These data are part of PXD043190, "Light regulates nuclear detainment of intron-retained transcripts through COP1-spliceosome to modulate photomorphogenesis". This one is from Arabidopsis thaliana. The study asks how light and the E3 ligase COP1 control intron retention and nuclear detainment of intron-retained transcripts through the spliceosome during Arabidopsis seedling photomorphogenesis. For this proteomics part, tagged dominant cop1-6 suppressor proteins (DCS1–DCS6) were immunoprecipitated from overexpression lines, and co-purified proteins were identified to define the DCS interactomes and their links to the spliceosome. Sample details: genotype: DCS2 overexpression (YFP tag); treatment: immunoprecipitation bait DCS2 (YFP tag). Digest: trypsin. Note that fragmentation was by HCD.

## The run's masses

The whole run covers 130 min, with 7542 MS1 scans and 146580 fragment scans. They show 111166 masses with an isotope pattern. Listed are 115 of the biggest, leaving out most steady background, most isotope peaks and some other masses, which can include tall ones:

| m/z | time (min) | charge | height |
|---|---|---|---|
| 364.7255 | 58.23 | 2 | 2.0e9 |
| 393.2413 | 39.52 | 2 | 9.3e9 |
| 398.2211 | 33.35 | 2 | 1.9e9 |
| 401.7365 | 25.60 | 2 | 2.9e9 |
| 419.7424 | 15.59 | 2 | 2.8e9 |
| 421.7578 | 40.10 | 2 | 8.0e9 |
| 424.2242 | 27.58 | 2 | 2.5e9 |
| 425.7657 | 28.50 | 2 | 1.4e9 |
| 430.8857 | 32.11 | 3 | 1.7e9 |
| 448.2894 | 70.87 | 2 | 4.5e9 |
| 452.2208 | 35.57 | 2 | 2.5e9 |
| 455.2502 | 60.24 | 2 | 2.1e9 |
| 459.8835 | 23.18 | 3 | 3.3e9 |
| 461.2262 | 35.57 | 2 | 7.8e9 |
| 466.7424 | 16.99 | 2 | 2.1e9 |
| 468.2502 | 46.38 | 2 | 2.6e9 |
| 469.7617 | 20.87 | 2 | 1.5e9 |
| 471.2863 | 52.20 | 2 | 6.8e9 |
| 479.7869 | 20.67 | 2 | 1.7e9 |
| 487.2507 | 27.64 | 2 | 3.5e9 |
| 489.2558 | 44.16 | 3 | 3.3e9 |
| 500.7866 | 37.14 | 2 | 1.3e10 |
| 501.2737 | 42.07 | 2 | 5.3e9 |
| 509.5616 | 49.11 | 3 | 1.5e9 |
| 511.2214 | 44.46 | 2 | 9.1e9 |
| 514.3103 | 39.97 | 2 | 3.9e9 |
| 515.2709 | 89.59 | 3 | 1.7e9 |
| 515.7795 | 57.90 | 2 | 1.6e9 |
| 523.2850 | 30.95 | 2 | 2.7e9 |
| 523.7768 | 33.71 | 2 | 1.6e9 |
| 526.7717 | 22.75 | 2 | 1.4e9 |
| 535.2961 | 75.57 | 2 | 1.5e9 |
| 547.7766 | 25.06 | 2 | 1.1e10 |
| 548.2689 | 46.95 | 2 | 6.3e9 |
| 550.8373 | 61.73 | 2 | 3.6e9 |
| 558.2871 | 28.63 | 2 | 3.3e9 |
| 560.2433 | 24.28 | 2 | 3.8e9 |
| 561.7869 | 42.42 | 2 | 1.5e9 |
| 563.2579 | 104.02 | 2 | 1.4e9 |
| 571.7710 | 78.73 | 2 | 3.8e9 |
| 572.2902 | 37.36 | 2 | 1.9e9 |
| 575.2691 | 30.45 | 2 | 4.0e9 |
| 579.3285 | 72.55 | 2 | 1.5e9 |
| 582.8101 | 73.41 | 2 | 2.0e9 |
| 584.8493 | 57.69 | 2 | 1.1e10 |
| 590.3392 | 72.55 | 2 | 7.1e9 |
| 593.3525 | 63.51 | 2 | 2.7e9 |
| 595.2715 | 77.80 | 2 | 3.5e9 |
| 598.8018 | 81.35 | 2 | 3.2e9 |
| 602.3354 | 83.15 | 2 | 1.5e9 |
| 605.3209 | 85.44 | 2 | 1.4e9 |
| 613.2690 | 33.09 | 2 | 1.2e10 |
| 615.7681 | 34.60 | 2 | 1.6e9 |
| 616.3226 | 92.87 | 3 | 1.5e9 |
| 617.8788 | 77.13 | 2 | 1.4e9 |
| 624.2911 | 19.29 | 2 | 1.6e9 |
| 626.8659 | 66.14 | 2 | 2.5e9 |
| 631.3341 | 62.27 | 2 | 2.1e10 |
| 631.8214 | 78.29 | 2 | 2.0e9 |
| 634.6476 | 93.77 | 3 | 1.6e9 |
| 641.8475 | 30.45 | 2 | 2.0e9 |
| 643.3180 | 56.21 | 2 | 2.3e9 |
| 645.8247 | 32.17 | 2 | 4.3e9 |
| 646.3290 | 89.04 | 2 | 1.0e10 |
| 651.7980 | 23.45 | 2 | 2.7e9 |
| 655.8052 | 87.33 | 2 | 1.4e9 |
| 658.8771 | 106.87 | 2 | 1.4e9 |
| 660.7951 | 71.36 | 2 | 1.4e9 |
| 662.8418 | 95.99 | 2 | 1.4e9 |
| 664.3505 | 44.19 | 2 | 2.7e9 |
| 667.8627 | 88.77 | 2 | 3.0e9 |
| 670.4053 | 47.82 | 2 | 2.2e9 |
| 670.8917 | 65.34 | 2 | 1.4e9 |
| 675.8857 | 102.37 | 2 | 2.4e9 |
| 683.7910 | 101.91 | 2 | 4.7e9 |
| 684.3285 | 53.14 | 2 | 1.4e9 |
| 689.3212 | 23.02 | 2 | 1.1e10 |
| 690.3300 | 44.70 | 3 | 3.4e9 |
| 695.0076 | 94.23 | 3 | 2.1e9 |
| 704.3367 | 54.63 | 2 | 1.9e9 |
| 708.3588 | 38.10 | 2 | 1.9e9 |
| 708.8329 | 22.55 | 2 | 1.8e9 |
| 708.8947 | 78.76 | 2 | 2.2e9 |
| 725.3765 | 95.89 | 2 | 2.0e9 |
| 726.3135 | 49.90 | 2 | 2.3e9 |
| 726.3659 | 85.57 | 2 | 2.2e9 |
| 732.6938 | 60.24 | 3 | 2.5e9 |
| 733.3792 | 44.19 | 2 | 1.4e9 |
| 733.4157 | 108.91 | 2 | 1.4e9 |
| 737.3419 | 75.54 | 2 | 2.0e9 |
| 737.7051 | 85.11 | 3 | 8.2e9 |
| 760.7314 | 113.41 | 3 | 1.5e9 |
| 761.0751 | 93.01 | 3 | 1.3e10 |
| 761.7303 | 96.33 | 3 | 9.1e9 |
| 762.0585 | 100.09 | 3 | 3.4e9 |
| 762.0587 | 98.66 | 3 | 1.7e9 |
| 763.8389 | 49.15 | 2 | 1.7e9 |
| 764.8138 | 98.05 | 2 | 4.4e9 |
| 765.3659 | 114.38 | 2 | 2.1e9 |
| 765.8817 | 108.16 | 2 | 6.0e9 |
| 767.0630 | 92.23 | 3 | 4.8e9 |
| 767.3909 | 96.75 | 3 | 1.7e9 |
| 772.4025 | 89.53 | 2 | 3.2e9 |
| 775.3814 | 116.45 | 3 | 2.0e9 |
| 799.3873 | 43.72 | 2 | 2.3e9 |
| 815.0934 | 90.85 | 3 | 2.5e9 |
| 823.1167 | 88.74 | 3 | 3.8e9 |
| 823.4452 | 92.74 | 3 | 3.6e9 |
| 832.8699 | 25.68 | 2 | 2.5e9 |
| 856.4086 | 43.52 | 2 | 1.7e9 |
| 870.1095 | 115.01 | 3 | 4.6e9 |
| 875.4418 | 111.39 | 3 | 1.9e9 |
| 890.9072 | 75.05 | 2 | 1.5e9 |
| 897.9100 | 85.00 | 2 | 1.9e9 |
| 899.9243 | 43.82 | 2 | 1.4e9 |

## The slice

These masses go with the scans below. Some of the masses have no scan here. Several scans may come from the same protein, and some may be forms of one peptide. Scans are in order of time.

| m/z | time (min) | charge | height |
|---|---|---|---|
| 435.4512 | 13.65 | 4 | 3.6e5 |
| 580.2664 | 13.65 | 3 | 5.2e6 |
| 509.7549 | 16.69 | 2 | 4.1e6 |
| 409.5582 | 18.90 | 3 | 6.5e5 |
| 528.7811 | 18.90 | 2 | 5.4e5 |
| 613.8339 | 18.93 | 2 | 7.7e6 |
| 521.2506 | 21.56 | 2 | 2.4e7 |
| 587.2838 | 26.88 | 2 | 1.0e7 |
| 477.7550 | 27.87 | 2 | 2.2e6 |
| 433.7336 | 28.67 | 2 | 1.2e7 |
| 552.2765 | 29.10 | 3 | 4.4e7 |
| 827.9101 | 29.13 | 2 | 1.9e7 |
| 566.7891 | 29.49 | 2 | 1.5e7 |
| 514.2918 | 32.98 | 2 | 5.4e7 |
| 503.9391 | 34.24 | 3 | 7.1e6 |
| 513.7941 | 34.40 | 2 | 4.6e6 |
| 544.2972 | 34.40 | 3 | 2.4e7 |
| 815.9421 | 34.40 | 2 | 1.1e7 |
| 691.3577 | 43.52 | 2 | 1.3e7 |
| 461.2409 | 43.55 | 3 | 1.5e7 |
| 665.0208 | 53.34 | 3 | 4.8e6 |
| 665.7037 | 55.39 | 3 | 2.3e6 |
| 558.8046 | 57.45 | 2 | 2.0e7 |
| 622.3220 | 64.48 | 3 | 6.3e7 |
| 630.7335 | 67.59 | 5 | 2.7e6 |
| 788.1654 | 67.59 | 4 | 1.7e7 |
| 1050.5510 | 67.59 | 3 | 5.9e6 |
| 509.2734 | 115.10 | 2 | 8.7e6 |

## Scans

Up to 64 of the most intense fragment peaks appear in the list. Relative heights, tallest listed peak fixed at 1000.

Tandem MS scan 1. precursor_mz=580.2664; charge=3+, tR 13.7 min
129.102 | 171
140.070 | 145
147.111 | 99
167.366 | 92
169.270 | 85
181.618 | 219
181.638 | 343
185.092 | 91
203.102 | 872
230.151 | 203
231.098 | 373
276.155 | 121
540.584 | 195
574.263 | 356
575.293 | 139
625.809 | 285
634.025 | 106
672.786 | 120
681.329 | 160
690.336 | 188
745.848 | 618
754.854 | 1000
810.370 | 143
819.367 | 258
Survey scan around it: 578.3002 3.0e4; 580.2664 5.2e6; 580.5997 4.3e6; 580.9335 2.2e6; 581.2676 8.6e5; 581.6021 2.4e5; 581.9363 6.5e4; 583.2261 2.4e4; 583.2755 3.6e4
Potential peptides: {"TEEETKEEEKTEEK": "confident"}
Source protein: Patellin-1 (PATL1, Q56WK6)
Annotation: y12^2+ (754.854), y3^2+ (203.102), y12-H2O^2+ (745.848), b2 (231.098), precursor-H2O^3+ (574.263), y10^2+ (625.809), y13^2+ (819.367), internal TK (230.151), y11^2+ (690.336), y1-H2O (129.102), y11-H2O^2+ (681.329), y13-H2O^2+ (810.370), y9^2+ (575.293), y2 (276.155), y1 (147.111)

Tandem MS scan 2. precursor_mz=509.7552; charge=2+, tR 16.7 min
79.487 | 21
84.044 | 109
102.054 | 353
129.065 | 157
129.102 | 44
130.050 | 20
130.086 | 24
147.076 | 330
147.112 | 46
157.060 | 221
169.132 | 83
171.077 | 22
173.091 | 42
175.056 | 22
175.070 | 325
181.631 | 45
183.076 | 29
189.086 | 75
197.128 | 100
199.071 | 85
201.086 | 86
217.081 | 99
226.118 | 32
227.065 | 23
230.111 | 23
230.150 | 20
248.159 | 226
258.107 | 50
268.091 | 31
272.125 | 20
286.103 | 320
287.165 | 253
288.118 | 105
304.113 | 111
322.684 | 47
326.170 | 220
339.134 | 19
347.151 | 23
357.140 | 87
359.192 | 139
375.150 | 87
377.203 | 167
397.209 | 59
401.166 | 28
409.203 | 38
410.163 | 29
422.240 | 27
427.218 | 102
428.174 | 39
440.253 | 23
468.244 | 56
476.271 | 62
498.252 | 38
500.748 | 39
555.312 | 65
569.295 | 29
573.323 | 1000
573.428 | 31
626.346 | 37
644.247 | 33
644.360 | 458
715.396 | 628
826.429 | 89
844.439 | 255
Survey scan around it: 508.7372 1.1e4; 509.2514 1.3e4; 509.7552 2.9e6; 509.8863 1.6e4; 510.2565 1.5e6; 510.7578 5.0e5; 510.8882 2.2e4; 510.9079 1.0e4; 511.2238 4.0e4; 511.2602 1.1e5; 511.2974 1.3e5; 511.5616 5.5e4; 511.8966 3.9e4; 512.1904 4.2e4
Potential peptides: {"SSEAAPVETK": "confident"}
Source protein: Patellin-1 (PATL1, Q56WK6)
Annotation: y5 (573.323), y7 (715.396), y6 (644.360), E immonium (102.054), a2 (147.076), b2 (175.070), b3-H2O (286.103), y8 (844.439), y5^2+ (287.165), y2 (248.159), b2-H2O (157.060), internal PVE (326.170), y3 (377.203), y3-H2O (359.192), b3 (304.113), E-H2O immonium (84.044), internal SEA (288.118), internal PVET (427.218), internal PV (197.128), internal SE (217.081), y8-H2O (826.429), b4-H2O (357.140), b4 (375.150), internal EA (201.086), internal SE-H2O (199.071), internal PV-CO (169.132), internal SE-CO (189.086), y5-H2O (555.312), y4 (476.271), internal APVE (397.209), y6^2+ (322.684), y1 (147.112), y1-H2O (129.102), internal EA-CO (173.091), precursor-H2O^2+ (500.748), b5-H2O (428.174), y6-H2O (626.346), internal EA-H2O (183.076), y1-NH3 (130.086), y2-H2O (230.150), internal EAA (272.125)

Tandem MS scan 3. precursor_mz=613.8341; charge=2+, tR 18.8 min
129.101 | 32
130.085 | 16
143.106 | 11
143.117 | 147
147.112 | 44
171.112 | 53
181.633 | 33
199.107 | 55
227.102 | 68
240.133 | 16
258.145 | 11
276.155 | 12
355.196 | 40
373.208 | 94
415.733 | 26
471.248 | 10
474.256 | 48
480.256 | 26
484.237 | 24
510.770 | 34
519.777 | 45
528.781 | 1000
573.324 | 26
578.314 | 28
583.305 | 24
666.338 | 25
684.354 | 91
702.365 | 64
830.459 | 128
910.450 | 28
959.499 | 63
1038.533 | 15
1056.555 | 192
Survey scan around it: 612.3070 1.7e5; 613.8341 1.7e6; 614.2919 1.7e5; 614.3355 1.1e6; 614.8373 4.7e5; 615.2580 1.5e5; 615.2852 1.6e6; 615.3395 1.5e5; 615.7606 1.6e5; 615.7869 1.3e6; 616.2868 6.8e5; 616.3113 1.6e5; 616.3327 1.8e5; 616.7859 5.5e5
Potential peptides: {"AVPEKEVTPEK": "confident"}
Source protein: Patellin-1 (PATL1, Q56WK6)
Annotation: y9^2+ (528.781), y9 (1056.555), a2 (143.117), y7 (830.459), y3 (373.208), y6-H2O (684.354), internal PE (227.102), y6 (702.365), y8 (959.499), internal TP (199.107), b2 (171.112), y4 (474.256), y9-H2O^2+ (519.777), y1 (147.112), y3-H2O (355.196), y1-H2O (129.101), y10^2+ (578.314), y7^2+ (415.733), y5 (573.324), y8^2+ (480.256), internal PEKEV (583.305), internal PEKE (484.237), y1-NH3 (130.085), y9-H2O (1038.533), y2 (276.155), y2-H2O (258.145), y8-H2O^2+ (471.248)

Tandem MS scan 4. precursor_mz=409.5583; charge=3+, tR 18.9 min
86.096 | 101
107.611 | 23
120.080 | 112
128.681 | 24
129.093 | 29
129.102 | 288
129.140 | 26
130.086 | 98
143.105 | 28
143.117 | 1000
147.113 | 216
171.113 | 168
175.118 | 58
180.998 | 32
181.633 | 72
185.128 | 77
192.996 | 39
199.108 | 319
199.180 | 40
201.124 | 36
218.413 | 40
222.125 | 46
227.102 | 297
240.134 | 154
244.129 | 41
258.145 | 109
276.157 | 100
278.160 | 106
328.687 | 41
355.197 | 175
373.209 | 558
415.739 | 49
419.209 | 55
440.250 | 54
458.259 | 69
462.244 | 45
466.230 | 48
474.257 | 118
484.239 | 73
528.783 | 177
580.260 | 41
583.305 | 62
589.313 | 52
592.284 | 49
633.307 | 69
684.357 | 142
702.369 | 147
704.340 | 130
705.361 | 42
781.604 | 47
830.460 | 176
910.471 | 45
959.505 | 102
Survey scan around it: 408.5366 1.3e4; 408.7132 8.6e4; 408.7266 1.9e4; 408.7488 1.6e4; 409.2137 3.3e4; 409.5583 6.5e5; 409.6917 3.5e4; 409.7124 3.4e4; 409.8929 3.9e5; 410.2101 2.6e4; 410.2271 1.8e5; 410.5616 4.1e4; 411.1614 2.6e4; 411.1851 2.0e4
Same neutral mass as scan 3, in a different charge state and at about the same time. Shared peaks include that scan's y2, y3, y4, y6, y7, y7^2+, y8 and y9^2+.
Potential peptides: {"AVPEKEVTPEK": "confident"}
Source protein: Patellin-1 (PATL1, Q56WK6)
Annotation: a2 (143.117), y3 (373.209), internal TP (199.108), internal PE (227.102), y1-H2O (129.102), y1 (147.113), y9^2+ (528.783), y7 (830.460), y3-H2O (355.197), b2 (171.113), y6 (702.369), y6-H2O (684.357), y4 (474.257), y2-H2O (258.145), y5-H2O^2+ (278.160), y8 (959.505), y2 (276.157), y1-NH3 (130.086), internal PEKE (484.239), internal KEVT (458.259), y7^2+ (415.739), internal VT (201.124)

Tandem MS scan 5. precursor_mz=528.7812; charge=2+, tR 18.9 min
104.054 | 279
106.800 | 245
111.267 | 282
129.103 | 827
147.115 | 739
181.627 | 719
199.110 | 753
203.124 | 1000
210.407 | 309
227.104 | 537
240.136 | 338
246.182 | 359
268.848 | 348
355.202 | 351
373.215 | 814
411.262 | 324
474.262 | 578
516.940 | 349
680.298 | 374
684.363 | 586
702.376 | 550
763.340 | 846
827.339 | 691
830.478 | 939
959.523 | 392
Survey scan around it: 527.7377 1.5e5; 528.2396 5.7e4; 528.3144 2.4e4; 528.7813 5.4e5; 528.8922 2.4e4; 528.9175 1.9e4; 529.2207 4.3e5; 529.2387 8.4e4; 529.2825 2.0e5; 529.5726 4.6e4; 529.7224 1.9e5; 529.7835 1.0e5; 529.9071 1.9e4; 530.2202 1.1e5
Compared with scan 4, the neutral mass is about 170.11 Da lighter. The two peak together, so the shorter may have broken off the longer in the ion source. Shared peaks include that scan's y1, y3, y4, y6, y7 and y8.
Potential peptides: {"PEKEVTPEK": "confident"}
Source protein: Patellin-1 (PATL1, Q56WK6)
Annotation: y7 (830.478), y1-H2O (129.103), y3 (373.215), a2 (199.110), y1 (147.115), b6 (684.363), y4 (474.262), y6 (702.376), b2 (227.104), y8 (959.523), b3 (355.202)

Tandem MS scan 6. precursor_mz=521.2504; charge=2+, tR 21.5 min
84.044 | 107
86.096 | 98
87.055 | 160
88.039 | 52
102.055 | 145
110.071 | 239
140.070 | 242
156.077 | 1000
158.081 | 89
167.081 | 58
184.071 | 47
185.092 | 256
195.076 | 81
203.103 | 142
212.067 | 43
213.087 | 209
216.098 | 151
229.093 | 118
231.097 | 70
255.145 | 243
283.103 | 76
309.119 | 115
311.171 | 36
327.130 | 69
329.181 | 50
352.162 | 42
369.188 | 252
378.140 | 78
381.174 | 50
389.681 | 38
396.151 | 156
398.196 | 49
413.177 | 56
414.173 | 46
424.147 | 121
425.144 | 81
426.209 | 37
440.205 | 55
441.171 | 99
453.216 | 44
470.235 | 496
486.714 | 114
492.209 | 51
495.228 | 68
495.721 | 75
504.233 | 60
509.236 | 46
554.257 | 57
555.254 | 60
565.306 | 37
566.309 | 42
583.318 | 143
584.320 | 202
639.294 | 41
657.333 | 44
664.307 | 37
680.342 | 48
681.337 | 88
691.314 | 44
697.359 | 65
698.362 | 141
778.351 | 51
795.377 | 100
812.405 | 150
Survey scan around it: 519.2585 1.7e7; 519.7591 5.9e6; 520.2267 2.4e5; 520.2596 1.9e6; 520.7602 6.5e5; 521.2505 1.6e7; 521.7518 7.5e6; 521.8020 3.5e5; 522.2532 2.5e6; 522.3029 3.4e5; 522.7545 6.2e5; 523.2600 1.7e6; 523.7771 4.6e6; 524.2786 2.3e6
Potential peptides: {"ETNNLTNVH": "confident"}
Source protein: Large ribosomal subunit protein eL28z (RPL28A, O82204)
Annotation: y1 (156.077), y4 (470.235), y3 (369.188), y2 (255.145), H immonium (110.071), b2-H2O (213.087), N immonium (87.055), internal TN (216.098), a1 (102.055), y5 (583.318), a2 (203.103), internal NN (229.093), E-H2O immonium (84.044), b4-H2O (441.171), L/I immonium (86.096), b2 (231.097), b3-H2O (327.130), y6 (697.359), b5-H2O (554.257), internal NLT (329.181), y3-NH3 (352.162), y5-H2O (565.306), internal NLT-H2O (311.171)

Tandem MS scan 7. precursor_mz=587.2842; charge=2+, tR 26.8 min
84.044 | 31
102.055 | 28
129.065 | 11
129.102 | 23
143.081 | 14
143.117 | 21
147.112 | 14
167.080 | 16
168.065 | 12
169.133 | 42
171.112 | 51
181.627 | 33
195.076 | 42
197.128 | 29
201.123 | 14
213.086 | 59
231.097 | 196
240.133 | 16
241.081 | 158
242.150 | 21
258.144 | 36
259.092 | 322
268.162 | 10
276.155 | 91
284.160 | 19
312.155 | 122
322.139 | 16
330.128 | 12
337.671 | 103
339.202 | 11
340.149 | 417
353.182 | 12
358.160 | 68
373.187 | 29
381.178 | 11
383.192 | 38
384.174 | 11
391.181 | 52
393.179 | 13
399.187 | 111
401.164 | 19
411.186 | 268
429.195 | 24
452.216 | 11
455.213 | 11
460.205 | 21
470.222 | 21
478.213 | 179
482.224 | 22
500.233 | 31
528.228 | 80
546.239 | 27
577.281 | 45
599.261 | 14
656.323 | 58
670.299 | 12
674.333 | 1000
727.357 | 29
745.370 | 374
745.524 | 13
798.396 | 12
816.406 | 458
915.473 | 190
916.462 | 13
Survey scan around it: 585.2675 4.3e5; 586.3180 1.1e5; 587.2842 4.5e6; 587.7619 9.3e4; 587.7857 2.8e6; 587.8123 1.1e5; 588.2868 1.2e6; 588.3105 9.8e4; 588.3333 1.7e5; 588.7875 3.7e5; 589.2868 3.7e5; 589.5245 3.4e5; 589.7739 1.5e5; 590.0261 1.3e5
Potential peptides: {"EEVAAPVSDEK": "confident"}
Source protein: Patellin-1 (PATL1, Q56WK6)
Annotation: y6 (674.333), y8 (816.406), b3-H2O (340.149), y7 (745.370), b2 (259.092), b4-H2O (411.186), a2 (231.097), y9 (915.473), y4 (478.213), b2-H2O (241.081), internal PVSD (399.187), y6^2+ (337.671), y2 (276.155), internal PVSDE (528.228), b3 (358.160), y6-H2O (656.323), y3 (391.181), internal VA (171.112), y5 (577.281), internal PV-CO (169.133), y2-H2O (258.144), b5 (500.233), E-H2O immonium (84.044), internal PV (197.128), y7^2+ (373.187), y7-H2O (727.357), a1 (102.055), b4 (429.195), y1-H2O (129.102), b5-H2O (482.224), internal VAA (242.150), y4-H2O (460.205), internal VA-CO (143.117), internal PVS (284.160), internal AAP (240.133), y1 (147.112), internal AA (143.081), y8-H2O (798.396), internal VAAP (339.202), internal APV (268.162)

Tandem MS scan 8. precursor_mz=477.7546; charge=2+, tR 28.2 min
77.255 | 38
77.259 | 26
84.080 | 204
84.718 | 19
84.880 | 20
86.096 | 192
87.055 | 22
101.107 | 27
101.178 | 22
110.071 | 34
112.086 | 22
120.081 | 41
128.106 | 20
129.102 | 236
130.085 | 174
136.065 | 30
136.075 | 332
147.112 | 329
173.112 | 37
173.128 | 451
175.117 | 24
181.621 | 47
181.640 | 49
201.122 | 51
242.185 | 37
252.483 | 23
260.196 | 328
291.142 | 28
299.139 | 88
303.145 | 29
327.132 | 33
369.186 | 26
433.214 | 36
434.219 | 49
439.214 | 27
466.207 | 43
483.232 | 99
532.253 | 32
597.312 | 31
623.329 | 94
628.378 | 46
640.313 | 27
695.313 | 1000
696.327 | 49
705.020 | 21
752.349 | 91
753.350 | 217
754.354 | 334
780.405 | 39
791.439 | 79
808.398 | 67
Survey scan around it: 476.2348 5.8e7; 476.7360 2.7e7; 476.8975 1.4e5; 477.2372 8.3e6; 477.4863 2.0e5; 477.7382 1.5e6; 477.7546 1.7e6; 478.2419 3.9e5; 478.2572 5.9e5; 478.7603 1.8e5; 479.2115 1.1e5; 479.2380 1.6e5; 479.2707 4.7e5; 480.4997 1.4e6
Potential peptides: {"YYRPDLK": "fairly confident"}
Source protein: Large ribosomal subunit protein eL28z (RPL28A, O82204) (or a close relative)
Annotation: b5 (695.313), Y immonium (136.075), y1 (147.112), y2 (260.196), y1-H2O (129.102), K-NH3 immonium (84.080), L/I immonium (86.096), y1-NH3 (130.085), b3 (483.232), a2 (299.139), y6 (791.439), b6 (808.398), y5 (628.378), b3-NH3 (466.207), a6 (780.405), y2-H2O (242.185), b2 (327.132), internal YRPD (532.253), K immonium (101.107), internal RPD (369.186), R-NH3 immonium (112.086)

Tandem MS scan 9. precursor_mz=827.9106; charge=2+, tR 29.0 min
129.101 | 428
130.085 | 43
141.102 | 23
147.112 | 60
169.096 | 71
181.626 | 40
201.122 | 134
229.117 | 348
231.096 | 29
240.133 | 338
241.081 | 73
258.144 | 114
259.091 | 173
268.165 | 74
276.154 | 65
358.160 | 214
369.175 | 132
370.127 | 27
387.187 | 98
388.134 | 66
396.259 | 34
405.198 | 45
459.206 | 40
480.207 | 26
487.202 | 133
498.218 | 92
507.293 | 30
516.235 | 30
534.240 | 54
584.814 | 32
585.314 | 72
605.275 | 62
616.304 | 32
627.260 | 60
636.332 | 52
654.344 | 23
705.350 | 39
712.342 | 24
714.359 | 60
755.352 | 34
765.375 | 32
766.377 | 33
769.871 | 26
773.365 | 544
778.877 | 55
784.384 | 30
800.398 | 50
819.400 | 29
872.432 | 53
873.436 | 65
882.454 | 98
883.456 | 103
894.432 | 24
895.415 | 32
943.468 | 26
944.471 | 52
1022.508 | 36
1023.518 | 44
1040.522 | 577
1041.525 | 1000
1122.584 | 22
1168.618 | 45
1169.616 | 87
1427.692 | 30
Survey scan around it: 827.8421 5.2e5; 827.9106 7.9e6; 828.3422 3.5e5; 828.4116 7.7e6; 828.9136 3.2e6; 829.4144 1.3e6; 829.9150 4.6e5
Potential peptides: {"VEEEKPAVPAAEEEK": "confident"}
Source protein: Patellin-1 (PATL1, Q56WK6)
Annotation: y10 (1040.522), y7 (773.365), y1-H2O (129.101), b2 (229.117), internal PAA (240.133), b3 (358.160), internal EE (259.091), a2 (201.122), b4 (487.202), internal PAAE (369.175), y2-H2O (258.144), b8 iso1 (883.456), y7^2+ (387.187), b8 (882.454), internal PAAEE (498.218), internal PAV (268.165), internal EE-H2O (241.081), internal PA (169.096), internal EEE (388.134), y2 (276.154), y5 (605.275), y1 (147.112), internal PAAEEE (627.260), y4 (534.240), y8 (872.432), y3 (405.198), y11 (1168.618), y10-H2O iso1 (1023.518), y1-NH3 (130.085), a4 (459.206), y10-H2O (1022.508), internal KPAV (396.259), y7-H2O (755.352), b7-H2O (765.375), y11^2+ (584.814), internal PAVPAA (507.293), precursor-NH3^2+ (819.400), internal EE-CO (231.096), y9 (943.468), b6 (712.342), internal PA-CO (141.102)

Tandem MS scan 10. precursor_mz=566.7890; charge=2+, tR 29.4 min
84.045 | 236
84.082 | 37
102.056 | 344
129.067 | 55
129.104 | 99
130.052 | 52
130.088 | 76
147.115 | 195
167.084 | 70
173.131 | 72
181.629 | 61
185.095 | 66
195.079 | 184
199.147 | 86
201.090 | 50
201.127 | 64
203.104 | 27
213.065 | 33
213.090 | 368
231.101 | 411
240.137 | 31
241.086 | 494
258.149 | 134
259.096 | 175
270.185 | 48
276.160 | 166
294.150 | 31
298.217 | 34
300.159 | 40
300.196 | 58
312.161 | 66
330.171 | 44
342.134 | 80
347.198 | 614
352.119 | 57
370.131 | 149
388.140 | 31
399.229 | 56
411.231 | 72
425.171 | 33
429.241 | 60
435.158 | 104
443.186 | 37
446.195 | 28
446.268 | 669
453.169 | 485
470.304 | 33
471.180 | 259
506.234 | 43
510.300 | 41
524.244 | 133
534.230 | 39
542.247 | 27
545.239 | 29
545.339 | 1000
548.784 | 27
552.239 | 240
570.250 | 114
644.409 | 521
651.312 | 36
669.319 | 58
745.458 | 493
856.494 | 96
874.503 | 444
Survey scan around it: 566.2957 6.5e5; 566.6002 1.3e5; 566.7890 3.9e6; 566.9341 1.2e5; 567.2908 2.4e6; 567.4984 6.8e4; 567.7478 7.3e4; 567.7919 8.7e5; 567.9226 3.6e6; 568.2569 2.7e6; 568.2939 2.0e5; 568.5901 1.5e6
Potential peptides: {"EEETVVVAEK": "confident"}
Source protein: Patellin-1 (PATL1, Q56WK6)
Annotation: y5 (545.339), y4 (446.268), y3 (347.198), y6 (644.409), b2-H2O (241.086), y7 (745.458), y8 (874.503), a2 (231.101), a1 (102.056), b4-H2O (471.180), E-H2O immonium (84.045), y1 (147.115), b2 (259.096), y2 (276.160), b3-H2O (370.131), y2-H2O (258.149), b5-H2O (570.250), y1-H2O (129.104), y8-H2O (856.494), internal VV (199.147), y1-NH3 (130.088), internal TV-CO (173.131), internal TV (201.127), y4-NH3 (429.241), internal TVV (300.196), b6-H2O (669.319), internal VVAE (399.229), internal AE (201.090), internal VVA (270.185), y3-NH3 (330.171), internal VAE (300.159), K-NH3 immonium (84.082), internal VVV (298.217), b3 (388.140)

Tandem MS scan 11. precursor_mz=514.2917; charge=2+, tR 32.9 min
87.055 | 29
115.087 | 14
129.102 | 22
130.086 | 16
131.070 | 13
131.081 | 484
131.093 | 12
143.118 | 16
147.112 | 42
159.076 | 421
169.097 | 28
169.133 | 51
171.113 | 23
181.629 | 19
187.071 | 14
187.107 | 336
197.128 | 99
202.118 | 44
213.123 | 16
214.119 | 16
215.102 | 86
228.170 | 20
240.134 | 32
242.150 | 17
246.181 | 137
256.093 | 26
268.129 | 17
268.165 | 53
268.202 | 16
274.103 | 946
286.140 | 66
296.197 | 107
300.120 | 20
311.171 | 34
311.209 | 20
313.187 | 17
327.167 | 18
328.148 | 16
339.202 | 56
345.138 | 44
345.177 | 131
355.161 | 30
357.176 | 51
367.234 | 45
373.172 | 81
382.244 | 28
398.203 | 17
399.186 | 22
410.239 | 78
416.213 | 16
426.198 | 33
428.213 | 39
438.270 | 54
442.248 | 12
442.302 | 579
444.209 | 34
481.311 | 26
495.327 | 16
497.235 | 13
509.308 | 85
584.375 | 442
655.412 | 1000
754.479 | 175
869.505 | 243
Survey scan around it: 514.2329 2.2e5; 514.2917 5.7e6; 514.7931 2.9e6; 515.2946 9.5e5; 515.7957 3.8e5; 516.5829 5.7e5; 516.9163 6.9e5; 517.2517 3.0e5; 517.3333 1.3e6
Potential peptides: {"SADVAAAPVVK": "confident"}
Source protein: Patellin-1 (PATL1, Q56WK6)
Annotation: y7 (655.412), b3 (274.103), y4 (442.302), a2 (131.081), y6 (584.375), b2 (159.076), internal DV-CO (187.107), y9 (869.505), y8 (754.479), y2 (246.181), a4 (345.177), internal PVV (296.197), internal PV (197.128), internal DV (215.102), b4 (373.172), internal ADV (286.140), internal AAPV (339.202), internal APV (268.165), internal PV-CO (169.133), internal ADVA (357.176), internal APVV (367.234), y1 (147.112), internal AAAP (311.171), b5 (444.209), b5-H2O (426.198), internal AAP (240.134), b4-H2O (355.161), internal AP (169.097), b3-H2O (256.093), internal VA (171.113), y1-H2O (129.102), y2-H2O (228.170), internal VAA (242.150), internal VAAA (313.187), y1-NH3 (130.086), internal AAA (214.119), a5 (416.213), internal VA-CO (143.118), internal AD (187.071), b6-H2O (497.235)

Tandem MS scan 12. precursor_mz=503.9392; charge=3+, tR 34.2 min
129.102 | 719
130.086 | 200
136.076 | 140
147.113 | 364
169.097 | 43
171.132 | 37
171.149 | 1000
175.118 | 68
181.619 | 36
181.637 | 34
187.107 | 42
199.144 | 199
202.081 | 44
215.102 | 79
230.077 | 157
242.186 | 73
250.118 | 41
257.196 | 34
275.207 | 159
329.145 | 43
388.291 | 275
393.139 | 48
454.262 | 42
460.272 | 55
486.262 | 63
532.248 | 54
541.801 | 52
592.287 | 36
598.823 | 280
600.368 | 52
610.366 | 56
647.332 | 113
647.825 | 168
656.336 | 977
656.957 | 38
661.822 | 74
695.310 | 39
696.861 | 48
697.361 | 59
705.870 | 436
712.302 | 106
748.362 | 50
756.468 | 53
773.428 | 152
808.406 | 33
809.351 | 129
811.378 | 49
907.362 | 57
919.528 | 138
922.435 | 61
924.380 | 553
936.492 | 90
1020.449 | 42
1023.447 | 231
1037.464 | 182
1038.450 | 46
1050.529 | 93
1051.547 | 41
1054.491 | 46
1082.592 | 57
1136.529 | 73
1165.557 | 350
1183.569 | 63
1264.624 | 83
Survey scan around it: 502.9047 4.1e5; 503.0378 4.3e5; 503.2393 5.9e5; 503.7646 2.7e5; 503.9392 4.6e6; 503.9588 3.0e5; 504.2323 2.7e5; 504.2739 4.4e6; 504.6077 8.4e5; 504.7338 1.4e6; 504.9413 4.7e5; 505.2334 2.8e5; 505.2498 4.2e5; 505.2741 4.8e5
Potential peptides: {"VVDNYYRPDLKK": "confident"}
Source protein: Large ribosomal subunit protein eL28z (RPL28A, O82204) (or a close relative)
Annotation: a2 (171.149), y10^2+ (656.336), y1-H2O (129.102), y11^2+ (705.870), y1 (147.113), y9^2+ (598.823), y3 (388.291), y1-NH3 (130.086), b2 (199.144), y10-NH3^2+ (647.825), y2 (275.207), internal DN (230.077), Y immonium (136.076), y7 (919.528), y10-H2O^2+ (647.332), internal VD (215.102), internal LK (242.186), y11-NH3^2+ (697.361), y8 (1082.592), y7^2+ (460.272), internal YRPD (532.248), y6 (756.468), y5 (600.368), y8^2+ (541.801), internal DNY (393.139), y11-H2O^2+ (696.861), internal DN-CO (202.081), internal VDN (329.145), internal PDLK (454.262), internal VD-CO (187.107), y2-H2O (257.196)

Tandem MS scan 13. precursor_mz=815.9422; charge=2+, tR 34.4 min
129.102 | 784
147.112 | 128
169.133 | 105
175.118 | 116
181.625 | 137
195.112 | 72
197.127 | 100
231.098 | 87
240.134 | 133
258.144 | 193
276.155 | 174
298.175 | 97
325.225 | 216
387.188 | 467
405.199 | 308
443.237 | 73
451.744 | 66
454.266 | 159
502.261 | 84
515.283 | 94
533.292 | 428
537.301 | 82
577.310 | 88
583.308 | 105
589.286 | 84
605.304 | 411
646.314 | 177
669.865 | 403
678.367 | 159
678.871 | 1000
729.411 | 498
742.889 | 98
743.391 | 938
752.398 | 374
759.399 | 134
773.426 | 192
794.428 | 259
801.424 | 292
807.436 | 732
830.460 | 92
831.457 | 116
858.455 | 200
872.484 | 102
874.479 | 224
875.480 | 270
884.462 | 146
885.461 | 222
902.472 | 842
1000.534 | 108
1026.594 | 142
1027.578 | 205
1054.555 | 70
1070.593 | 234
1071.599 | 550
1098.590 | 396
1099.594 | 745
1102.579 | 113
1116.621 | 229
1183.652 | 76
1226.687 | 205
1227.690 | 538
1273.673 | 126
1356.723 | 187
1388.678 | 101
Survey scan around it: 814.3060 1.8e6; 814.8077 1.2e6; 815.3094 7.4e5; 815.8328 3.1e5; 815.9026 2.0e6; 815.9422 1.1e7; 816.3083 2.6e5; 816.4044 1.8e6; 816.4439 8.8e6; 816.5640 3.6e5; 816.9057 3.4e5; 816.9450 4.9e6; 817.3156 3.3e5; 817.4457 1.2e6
Potential peptides: {"REFTAPVTPVKEEK": "confident"}
Source protein: Patellin-1 (PATL1, Q56WK6)
Annotation: b8 (902.472), y1-H2O (129.102), precursor-NH3^2+ (807.436), y6 (729.411), y3-H2O (387.188), y4 (533.292), b5 (605.304), b10 (1098.590), y3 (405.199), b7 (801.424), a10 (1070.593), a8 (874.479), internal PVK (325.225), b11 (1226.687), y2-H2O (258.144), a7 (773.426), y2 (276.155), b12^2+ (678.367), internal PVKE (454.266), b8-H2O (884.462), y1 (147.112), internal PVKEE (583.308), b13^2+ (742.889), internal PVT (298.175), y4-H2O (515.283), y7 (830.460), a5 (577.310), b8^2+ (451.744)

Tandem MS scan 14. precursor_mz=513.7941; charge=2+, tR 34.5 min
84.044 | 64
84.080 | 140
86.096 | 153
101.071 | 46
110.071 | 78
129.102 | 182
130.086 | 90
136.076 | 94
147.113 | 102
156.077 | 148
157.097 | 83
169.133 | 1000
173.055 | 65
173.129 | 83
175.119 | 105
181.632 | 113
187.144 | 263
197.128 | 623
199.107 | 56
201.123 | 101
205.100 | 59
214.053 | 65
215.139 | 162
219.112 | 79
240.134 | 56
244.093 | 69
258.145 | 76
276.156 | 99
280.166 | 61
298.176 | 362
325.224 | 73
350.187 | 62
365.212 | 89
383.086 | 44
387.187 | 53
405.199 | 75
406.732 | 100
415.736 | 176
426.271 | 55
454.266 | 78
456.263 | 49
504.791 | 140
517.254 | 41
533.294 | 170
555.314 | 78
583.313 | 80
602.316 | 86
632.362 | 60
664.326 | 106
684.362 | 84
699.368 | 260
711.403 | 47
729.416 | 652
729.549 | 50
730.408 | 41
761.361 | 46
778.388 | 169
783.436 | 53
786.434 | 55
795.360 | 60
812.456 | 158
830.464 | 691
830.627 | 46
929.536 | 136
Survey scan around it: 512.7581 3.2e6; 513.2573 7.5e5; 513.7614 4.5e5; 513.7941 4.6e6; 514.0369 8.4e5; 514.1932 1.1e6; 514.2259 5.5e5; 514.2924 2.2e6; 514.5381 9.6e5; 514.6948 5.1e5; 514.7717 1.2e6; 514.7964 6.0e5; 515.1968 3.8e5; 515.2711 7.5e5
Compared with scan 13, this peptide measures about 604.30 Da lighter. The two peak together, so the shorter may have broken off the longer in the ion source. The peaks in common include that scan's y1, y2, y3, y4, y6 and y7. Shifted by that mass: scan 13's b7 to 197.128 (b2 here), b8 to 298.176 (b3 here).
Potential peptides: {"PVTPVKEEK": "confident"}
Source protein: Patellin-1 (PATL1, Q56WK6)
Annotation: a2 (169.133), y7 (830.464), y6 (729.416), b2 (197.128), b3 (298.176), y1-H2O (129.102), y7^2+ (415.736), y4 (533.294), y7-H2O (812.456), precursor-H2O^2+ (504.791), K-NH3 immonium (84.080), y8 (929.536), y1 (147.113), internal VT (201.123), y7-H2O^2+ (406.732), y2 (276.156), y1-NH3 (130.086), y6^2+ (365.212), internal VT-CO (173.129), internal PVKEE (583.313), internal PVKE (454.266), y2-H2O (258.145), y3 (405.199), internal PVK (325.224), E-H2O immonium (84.044), b3-H2O (280.166), y5 (632.362), internal TP (199.107), internal TPVK (426.271), y3-H2O (387.187), y8-H2O^2+ (456.263), y6-H2O (711.403)

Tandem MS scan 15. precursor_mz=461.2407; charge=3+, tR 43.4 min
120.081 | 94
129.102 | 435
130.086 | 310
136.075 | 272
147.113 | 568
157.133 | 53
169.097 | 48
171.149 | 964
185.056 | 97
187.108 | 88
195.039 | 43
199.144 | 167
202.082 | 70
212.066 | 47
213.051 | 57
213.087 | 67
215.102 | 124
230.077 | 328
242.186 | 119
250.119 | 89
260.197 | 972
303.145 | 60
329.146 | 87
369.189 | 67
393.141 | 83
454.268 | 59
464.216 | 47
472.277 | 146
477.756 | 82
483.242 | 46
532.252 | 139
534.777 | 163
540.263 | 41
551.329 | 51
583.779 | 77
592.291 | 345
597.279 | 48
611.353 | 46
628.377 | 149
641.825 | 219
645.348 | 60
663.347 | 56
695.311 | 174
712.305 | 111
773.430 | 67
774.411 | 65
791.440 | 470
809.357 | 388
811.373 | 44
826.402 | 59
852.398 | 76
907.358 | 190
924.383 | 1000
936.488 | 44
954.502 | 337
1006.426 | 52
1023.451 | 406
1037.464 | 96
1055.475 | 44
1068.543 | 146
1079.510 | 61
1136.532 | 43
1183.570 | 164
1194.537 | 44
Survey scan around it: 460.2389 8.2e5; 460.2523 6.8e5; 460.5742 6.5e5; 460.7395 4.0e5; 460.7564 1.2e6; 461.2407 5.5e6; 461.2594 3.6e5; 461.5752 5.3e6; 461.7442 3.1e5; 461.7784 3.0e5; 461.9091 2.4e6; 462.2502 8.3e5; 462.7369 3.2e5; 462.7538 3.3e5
Relative to scan 12, the neutral mass is about 128.10 Da lighter. Recurring here: scan 12's b2 and y1. Shifted by that mass: scan 12's y3 to 260.197 (y2 here), y5 to 472.277 (y4 here), y6 to 628.377 (y5 here), y7 to 791.440 (y6 here), y8 to 954.502 (y7 here).
Potential peptides: {"VVDNYYRPDLK": "confident"}
Source protein: Large ribosomal subunit protein eL28z (RPL28A, O82204) (or a close relative)
Annotation: y2 (260.197), a2 (171.149), y1 (147.113), y6 (791.440), y1-H2O (129.102), y9^2+ (592.291), y7 (954.502), internal DN (230.077), y1-NH3 (130.086), Y immonium (136.075), y10^2+ (641.825), b2 (199.144), y9 (1183.570), y8^2+ (534.777), y5 (628.377), y8 (1068.543), y4 (472.277), internal YRPD (532.252), internal VD (215.102), y2-H2O (242.186), internal VD-CO (187.108), internal VDN (329.146), internal DNY (393.141), y7^2+ (477.756), y9-NH3^2+ (583.779), internal DN-CO (202.082), y6-H2O (773.430), internal PD (213.087), internal RPD (369.189), y6-NH3 (774.411), y4-H2O (454.268), internal NYYR (597.279), y5-NH3 (611.353), y7-H2O (936.488)

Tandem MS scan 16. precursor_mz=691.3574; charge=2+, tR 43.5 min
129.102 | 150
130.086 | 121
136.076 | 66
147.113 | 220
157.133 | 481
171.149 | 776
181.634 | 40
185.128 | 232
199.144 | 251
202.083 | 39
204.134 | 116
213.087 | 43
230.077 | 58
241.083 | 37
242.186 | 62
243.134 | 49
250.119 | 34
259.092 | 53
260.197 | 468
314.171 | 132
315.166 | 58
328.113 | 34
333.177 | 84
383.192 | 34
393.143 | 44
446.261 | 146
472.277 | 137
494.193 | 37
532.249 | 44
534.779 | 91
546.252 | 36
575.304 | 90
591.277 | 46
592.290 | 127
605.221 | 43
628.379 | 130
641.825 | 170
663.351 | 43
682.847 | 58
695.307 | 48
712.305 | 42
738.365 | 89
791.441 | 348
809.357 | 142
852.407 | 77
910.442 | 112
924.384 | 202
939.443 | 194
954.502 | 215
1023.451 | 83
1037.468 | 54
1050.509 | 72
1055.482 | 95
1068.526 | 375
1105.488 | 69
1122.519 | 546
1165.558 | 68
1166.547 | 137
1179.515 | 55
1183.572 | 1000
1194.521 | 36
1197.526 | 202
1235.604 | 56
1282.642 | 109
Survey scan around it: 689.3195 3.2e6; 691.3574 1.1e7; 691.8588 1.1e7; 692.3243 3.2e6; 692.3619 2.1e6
The same neutral mass as scan 15, in a different charge state and at about the same time. Shared peaks include that scan's y4, y5, y6, y7, y8^2+, y9, y9^2+ and y10^2+.
Potential peptides: {"VVDNYYRPDLK": "confident"}
Source protein: Large ribosomal subunit protein eL28z (RPL28A, O82204) (or a close relative)
Annotation: y9 (1183.572), a2 (171.149), b9 (1122.519), y2 (260.197), y6 (791.441), b2 (199.144), y1 (147.113), y7 (954.502), y10^2+ (641.825), y1-H2O (129.102), y9-NH3 (1166.547), y4 (472.277), b3 (314.171), y5 (628.379), y9^2+ (592.290), y1-NH3 (130.086), b7 (910.442), y10 (1282.642), y8^2+ (534.779), b9-NH3 (1105.488), y9-H2O (1165.558), Y immonium (136.076), y2-H2O (242.186), precursor-NH3^2+ (682.847), internal DN (230.077), b10 (1235.604), b5 (591.277), internal YRPD (532.249), internal DNY (393.143), internal PD (213.087), internal DN-CO (202.083)

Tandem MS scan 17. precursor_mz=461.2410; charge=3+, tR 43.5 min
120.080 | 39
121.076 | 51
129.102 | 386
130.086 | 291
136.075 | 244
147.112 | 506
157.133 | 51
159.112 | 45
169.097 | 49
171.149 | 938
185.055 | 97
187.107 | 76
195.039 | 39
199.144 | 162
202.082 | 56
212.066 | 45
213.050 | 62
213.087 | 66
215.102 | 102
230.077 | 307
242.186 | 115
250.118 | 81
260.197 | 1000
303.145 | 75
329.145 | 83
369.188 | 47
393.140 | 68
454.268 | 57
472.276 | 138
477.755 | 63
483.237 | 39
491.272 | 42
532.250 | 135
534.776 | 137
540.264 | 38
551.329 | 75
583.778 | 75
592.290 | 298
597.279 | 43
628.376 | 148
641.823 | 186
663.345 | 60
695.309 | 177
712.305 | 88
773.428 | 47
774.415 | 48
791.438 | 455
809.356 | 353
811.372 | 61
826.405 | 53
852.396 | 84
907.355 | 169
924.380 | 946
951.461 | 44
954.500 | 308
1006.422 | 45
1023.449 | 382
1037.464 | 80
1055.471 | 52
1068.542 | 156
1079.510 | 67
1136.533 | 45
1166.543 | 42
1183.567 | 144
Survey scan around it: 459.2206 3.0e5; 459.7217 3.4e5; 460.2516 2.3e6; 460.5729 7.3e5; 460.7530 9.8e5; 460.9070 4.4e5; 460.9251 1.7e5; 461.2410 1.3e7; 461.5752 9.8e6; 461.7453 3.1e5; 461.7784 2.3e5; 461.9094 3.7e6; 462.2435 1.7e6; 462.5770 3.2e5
The same precursor as scan 15 and at about the same time. Shared peaks include that scan's y6, y7, y7^2+, y8, y8^2+, y9, y9^2+ and y10^2+.
Potential peptides: {"VVDNYYRPDLK": "confident"}
Source protein: Large ribosomal subunit protein eL28z (RPL28A, O82204) (or a close relative)
Annotation: y2 (260.197), a2 (171.149), y1 (147.112), y6 (791.438), y1-H2O (129.102), y7 (954.500), internal DN (230.077), y9^2+ (592.290), y1-NH3 (130.086), Y immonium (136.075), y10^2+ (641.823), b2 (199.144), y8 (1068.542), y5 (628.376), y9 (1183.567), y4 (472.276), y8^2+ (534.776), internal YRPD (532.250), y2-H2O (242.186), internal VD (215.102), internal VDN (329.145), internal VD-CO (187.107), y9-NH3^2+ (583.778), internal DNY (393.140), internal PD (213.087), y7^2+ (477.755), y4-H2O (454.268), internal DN-CO (202.082), y6-NH3 (774.415), y6-H2O (773.428), internal RPD (369.188), internal NYYR (597.279), y9-NH3 (1166.543), internal YYR (483.237)

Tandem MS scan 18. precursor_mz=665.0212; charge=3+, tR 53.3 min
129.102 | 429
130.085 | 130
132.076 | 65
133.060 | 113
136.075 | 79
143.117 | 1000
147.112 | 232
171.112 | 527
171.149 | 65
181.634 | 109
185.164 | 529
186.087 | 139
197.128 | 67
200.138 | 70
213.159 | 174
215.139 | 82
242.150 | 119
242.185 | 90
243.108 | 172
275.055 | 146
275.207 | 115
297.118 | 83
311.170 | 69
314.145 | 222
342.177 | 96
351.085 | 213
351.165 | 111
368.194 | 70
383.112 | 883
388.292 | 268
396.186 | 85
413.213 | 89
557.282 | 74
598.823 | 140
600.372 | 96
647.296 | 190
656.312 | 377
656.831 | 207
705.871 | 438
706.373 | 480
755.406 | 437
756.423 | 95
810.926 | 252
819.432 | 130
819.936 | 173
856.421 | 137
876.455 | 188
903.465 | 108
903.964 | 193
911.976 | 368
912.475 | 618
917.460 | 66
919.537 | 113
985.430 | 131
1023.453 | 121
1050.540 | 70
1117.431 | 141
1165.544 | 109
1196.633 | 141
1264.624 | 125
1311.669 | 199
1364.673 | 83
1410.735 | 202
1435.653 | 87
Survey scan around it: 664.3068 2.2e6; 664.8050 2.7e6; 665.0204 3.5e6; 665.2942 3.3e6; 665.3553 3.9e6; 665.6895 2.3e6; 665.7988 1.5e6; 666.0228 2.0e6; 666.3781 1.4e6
Against scan 12, this peptide measures about 483.25 Da heavier. Shared peaks include scan 12's y1, y2, y3, y5, y7, y9^2+ and y11^2+.
Potential peptides: {"AVANQVVDNYYRPDLKK": "confident"}
Source protein: Large ribosomal subunit protein eL28z (RPL28A, O82204)
Annotation: a2 (143.117), y15^2+ iso1 (912.475), b2 (171.112), y11^2+ iso1 (706.373), y11^2+ (705.871), y12^2+ (755.406), y1-H2O (129.102), y15^2+ (911.976), y3 (388.292), y13-NH3^2+ (810.926), y1 (147.112), internal ANQ (314.145), y11 (1410.735), y10 (1311.669), y15-NH3^2+ iso1 (903.964), y14^2+ (876.455), y13^2+ iso1 (819.936), internal NQ (243.108), y9 (1196.633), y9^2+ (598.823), internal AN (186.087), y13^2+ (819.432), y1-NH3 (130.085), b3 (242.150), y2 (275.207), y7 (919.537), y15-NH3^2+ (903.465), internal NQV (342.177), y5 (600.372), internal LK (242.185), internal VANQ (413.213), Y immonium (136.075)

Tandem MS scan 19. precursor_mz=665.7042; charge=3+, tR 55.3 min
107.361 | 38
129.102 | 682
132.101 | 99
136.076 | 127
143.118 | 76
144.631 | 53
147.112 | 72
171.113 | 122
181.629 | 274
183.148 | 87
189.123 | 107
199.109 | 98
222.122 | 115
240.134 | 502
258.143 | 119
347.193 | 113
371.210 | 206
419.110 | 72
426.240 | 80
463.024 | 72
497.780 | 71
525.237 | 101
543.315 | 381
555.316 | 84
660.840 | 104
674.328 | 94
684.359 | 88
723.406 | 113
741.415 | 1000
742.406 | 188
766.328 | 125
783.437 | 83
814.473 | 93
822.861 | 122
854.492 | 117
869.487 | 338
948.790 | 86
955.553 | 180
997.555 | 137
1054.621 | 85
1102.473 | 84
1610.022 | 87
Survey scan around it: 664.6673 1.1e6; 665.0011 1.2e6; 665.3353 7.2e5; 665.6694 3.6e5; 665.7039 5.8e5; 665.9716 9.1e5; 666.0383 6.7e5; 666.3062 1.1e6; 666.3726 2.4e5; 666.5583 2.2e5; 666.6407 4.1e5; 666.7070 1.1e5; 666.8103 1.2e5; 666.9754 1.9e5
Potential peptides: {"EKPITDKEVTIPTPVAEK": "confident"}
Source protein: Patellin-1 (PATL1, Q56WK6)
Annotation: y7 (741.415), y1-H2O (129.102), b2-H2O (240.134), y5 (543.315), y16^2+ (869.487), y7^2+ (371.210), y9 (955.553), internal VA (171.113), b2 (258.143), y8 (854.492), y3 (347.193), y7-H2O (723.406), internal PT (199.109), b6 (684.359), y10 (1054.621), internal PITDK (555.316), internal VA-CO (143.118), y1 (147.112)

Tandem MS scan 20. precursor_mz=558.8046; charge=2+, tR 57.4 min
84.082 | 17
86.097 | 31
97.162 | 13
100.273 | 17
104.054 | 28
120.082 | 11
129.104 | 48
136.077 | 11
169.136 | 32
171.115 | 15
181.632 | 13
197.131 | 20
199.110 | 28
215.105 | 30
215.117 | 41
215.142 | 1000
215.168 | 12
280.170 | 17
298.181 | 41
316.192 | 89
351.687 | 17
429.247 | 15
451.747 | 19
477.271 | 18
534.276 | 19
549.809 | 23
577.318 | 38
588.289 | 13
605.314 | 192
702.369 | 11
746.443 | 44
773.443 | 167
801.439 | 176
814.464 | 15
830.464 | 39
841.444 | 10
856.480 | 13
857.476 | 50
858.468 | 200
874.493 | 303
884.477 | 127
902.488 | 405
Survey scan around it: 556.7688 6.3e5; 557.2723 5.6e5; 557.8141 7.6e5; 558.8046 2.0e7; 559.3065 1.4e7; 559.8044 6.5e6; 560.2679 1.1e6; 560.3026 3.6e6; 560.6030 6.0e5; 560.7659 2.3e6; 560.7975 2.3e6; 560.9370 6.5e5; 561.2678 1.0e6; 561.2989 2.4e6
Against scan 13, this peptide measures about 514.28 Da lighter. Recurring here: scan 13's b5, b7, b8 and b8^2+. Shifted by that mass: scan 13's y6 to 215.142 (y2 here), y7 to 316.192 (y3 here).
Potential peptides: {"REFTAPVTPV": "confident"}
Source protein: Patellin-1 (PATL1, Q56WK6)
Annotation: y2 (215.142), b8 (902.488), a8 (874.493), b5 (605.314), b7 (801.439), a7 (773.443), b8-H2O (884.477), y3 (316.192), y3-H2O (298.181), a5 (577.318), internal TP (199.110), precursor-H2O^2+ (549.809), y2-H2O (197.131), b8^2+ (451.747), b4 (534.276), b6^2+ (351.687), internal TP-CO (171.115), b5-NH3 (588.289), F immonium (120.082), b6 (702.369)

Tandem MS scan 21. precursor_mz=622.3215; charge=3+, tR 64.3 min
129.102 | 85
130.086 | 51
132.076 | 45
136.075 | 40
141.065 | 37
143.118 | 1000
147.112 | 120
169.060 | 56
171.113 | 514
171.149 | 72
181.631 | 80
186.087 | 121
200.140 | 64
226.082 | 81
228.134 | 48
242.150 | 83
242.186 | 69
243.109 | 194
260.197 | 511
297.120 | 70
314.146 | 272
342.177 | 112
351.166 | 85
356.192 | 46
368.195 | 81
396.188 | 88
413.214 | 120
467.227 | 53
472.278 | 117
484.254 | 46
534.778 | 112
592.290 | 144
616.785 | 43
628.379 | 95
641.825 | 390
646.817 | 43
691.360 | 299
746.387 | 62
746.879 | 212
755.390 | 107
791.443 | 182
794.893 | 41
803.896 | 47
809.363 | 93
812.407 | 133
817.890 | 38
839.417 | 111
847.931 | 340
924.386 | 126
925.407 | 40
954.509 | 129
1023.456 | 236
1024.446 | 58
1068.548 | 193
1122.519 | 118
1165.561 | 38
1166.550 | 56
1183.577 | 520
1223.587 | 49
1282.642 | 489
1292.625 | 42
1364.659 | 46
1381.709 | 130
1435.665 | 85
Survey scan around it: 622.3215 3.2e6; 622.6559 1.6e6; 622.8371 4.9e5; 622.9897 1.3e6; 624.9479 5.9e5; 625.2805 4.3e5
Relative to scan 18, the neutral mass is about 128.10 Da lighter. Shared peaks include scan 18's b2, b3 and y1. Shifted by that mass, divided by the ion's charge: scan 18's y3 to 260.197 (y2 here), y5 to 472.278 (y4 here), y7 to 791.443 (y6 here), y9 to 1068.548 (y8 here), y9^2+ to 534.778 (y8^2+ here).
Potential peptides: {"AVANQVVDNYYRPDLK": "confident"}
Source protein: Large ribosomal subunit protein eL28z (RPL28A, O82204)
Annotation: a2 (143.118), y9 (1183.577), b2 (171.113), y2 (260.197), y10 (1282.642), y10^2+ (641.825), y14^2+ (847.931), y11^2+ (691.360), internal ANQ (314.146), y12-NH3^2+ (746.879), internal NQ (243.109), y8 (1068.548), y6 (791.443), y9^2+ (592.290), y13^2+ (812.407), y11 (1381.709), y7 (954.509), internal AN (186.087), internal VANQ (413.214), y1 (147.112), y4 (472.278), internal NQV (342.177), y8^2+ (534.778), y14-NH3^2+ (839.417), y12^2+ (755.390), y5 (628.379), y1-H2O (129.102), b3 (242.150), y2-H2O (242.186), internal QV-CO (200.140), y12-H2O^2+ (746.387), y9-NH3 (1166.550), b5-NH3 (467.227), y1-NH3 (130.086), internal QV (228.134), y13-NH3^2+ (803.896), b4 (356.192), b5 (484.254), Y immonium (136.075), y9-H2O (1165.561)

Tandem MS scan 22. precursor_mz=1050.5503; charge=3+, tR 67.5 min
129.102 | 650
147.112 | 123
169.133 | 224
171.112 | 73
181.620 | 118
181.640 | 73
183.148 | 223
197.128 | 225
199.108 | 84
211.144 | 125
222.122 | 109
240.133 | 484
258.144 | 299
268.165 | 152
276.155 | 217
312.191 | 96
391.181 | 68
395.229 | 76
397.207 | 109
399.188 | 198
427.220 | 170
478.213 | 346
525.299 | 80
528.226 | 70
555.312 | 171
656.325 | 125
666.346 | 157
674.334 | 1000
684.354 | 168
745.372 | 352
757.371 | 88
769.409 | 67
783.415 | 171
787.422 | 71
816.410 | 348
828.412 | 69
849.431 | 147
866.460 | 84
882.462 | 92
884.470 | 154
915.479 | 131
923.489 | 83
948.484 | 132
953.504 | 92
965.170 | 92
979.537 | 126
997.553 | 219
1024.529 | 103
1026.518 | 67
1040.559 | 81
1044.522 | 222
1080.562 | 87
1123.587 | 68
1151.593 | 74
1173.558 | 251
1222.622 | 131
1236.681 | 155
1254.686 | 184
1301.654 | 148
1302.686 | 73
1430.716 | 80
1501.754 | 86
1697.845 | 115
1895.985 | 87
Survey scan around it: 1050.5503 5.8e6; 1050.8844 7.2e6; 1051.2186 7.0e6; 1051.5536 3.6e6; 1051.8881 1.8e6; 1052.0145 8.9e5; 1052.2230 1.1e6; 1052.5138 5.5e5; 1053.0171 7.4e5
Relative to scan 19, the neutral mass is about 1154.54 Da heavier. Shared peaks include scan 19's b2, b6 and y1. Moved by the same mass, divided by the ion's charge: scan 19's y5 to 1697.845 (y16 here), y7^2+ to 948.484 (y18^2+ here).
Potential peptides: {"EKPITDKEVTIPTPVAEKEEVAAPVSDEK": "confident"}
Source protein: Patellin-1 (PATL1, Q56WK6)
Annotation: y6 (674.334), y1-H2O (129.102), b2-H2O (240.133), y7 (745.372), y8 (816.410), y4 (478.213), b2 (258.144), y11 (1173.558), internal PV (197.128), internal PV-CO (169.133), internal PI-CO (183.148), y10 (1044.522), y2 (276.155), internal PVSD (399.188), b11 (1254.686), internal PITDK (555.312), internal PITD (427.220), b6 (684.354), b6-H2O (666.346), b11-H2O (1236.681), internal PVA (268.165), y12 (1301.654), y16^2+ (849.431), y18^2+ (948.484), y9 (915.479), y6-H2O (656.325), internal PI (211.144), y1 (147.112), y16 (1697.845), internal PVAE (397.207), internal PIT (312.191), internal PT (199.108), b8-H2O (923.489), b9 (1040.559), internal PVAEK (525.299), internal PTPV (395.229), internal VA (171.112), internal PVSDE (528.226), y3 (391.181), b10-H2O (1123.587), y10-H2O (1026.518)

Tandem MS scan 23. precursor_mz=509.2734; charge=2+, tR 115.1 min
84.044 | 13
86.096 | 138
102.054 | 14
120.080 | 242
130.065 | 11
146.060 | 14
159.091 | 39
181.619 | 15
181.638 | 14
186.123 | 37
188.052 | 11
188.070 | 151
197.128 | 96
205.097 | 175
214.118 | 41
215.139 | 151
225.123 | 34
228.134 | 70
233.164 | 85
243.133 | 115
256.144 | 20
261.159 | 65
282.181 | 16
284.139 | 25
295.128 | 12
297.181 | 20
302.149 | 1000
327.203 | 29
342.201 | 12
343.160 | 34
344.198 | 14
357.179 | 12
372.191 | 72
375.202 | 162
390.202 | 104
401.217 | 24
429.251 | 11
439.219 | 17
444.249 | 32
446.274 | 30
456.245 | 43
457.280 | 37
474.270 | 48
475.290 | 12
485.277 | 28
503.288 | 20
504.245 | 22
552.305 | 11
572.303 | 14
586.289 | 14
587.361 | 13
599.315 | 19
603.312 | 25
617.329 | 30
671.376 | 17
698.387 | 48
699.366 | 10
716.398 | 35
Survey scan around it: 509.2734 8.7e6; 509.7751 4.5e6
Potential peptides: {"ELFINVPW": "confident"}
Source protein: Patellin-1 (PATL1, Q56WK6) (or a close relative)
Annotation: y2 (302.149), F immonium (120.080), y1 (205.097), internal FIN (375.202), a2 (215.139), L/I immonium (86.096), b2 (243.133), b3 (390.202), internal VP (197.128), internal LF-CO (233.164), b3-H2O (372.191), internal IN (228.134), internal LF (261.159), b6-H2O (698.387), internal FINV (474.270), internal NV (214.118), W immonium (159.091), internal NV-CO (186.123), b6 (716.398), b2-H2O (225.123), b5 (617.329), internal INV (327.203), b4-H2O (485.277), y2-H2O (284.139), y3 (401.217), b4 (503.288), b5-H2O (599.315), a1 (102.054), E-H2O immonium (84.044), a4 (475.290), b6-NH3 (699.366)

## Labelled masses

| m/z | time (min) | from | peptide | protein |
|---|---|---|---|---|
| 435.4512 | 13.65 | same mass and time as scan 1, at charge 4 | TEEETKEEEKTEEK | PATL1 |
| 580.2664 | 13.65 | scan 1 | TEEETKEEEKTEEK | PATL1 |
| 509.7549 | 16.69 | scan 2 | SSEAAPVETK | PATL1 |
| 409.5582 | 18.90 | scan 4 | AVPEKEVTPEK | PATL1 |
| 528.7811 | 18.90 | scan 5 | PEKEVTPEK | PATL1 |
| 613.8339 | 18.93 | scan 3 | AVPEKEVTPEK | PATL1 |
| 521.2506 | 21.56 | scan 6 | ETNNLTNVH | RPL28A |
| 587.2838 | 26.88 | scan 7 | EEVAAPVSDEK | PATL1 |
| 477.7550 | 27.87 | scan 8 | YYRPDLK | RPL28A (or a close relative) |
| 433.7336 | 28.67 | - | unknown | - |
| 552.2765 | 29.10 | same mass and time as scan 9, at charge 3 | VEEEKPAVPAAEEEK | PATL1 |
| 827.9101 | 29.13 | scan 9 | VEEEKPAVPAAEEEK | PATL1 |
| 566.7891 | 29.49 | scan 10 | EEETVVVAEK | PATL1 |
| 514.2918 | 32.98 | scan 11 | SADVAAAPVVK | PATL1 |
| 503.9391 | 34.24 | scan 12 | VVDNYYRPDLKK | RPL28A (or a close relative) |
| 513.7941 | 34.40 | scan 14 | PVTPVKEEK | PATL1 |
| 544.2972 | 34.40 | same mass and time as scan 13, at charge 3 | REFTAPVTPVKEEK | PATL1 |
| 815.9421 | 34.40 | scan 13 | REFTAPVTPVKEEK | PATL1 |
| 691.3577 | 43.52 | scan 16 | VVDNYYRPDLK | RPL28A (or a close relative) |
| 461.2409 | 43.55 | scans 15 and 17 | VVDNYYRPDLK | RPL28A (or a close relative) |
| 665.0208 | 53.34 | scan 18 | AVANQVVDNYYRPDLKK | RPL28A |
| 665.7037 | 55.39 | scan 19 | EKPITDKEVTIPTPVAEK | PATL1 |
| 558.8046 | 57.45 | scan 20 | REFTAPVTPV | PATL1 |
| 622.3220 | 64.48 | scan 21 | AVANQVVDNYYRPDLK | RPL28A |
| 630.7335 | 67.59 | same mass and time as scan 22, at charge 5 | EKPITDKEVTIPTPVAEKEEVAAPVSDEK | PATL1 |
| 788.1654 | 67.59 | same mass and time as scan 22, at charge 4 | EKPITDKEVTIPTPVAEKEEVAAPVSDEK | PATL1 |
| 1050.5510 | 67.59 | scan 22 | EKPITDKEVTIPTPVAEKEEVAAPVSDEK | PATL1 |
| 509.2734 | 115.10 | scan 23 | ELFINVPW | PATL1 (or a close relative) |

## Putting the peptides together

- Scans 1, 2, 3, 4, 5, 7, 9, 10, 11, 13, 14, 19, 20, 22 and 23: 14 peptides of Patellin-1 (PATL1, Q56WK6). These scans cover residues 9-59, 74-83, 111-124, 130-143, 153-177 and 406-413 of its 573 residues. 1 of the peptides could also come from a close relative.
- Scans 6, 8, 12, 15, 16, 17, 18 and 21: 6 peptides of Large ribosomal subunit protein eL28z (RPL28A, O82204). These scans cover residues 36-44 and 100-116 of its 143 residues. 3 of the peptides could also come from a close relative.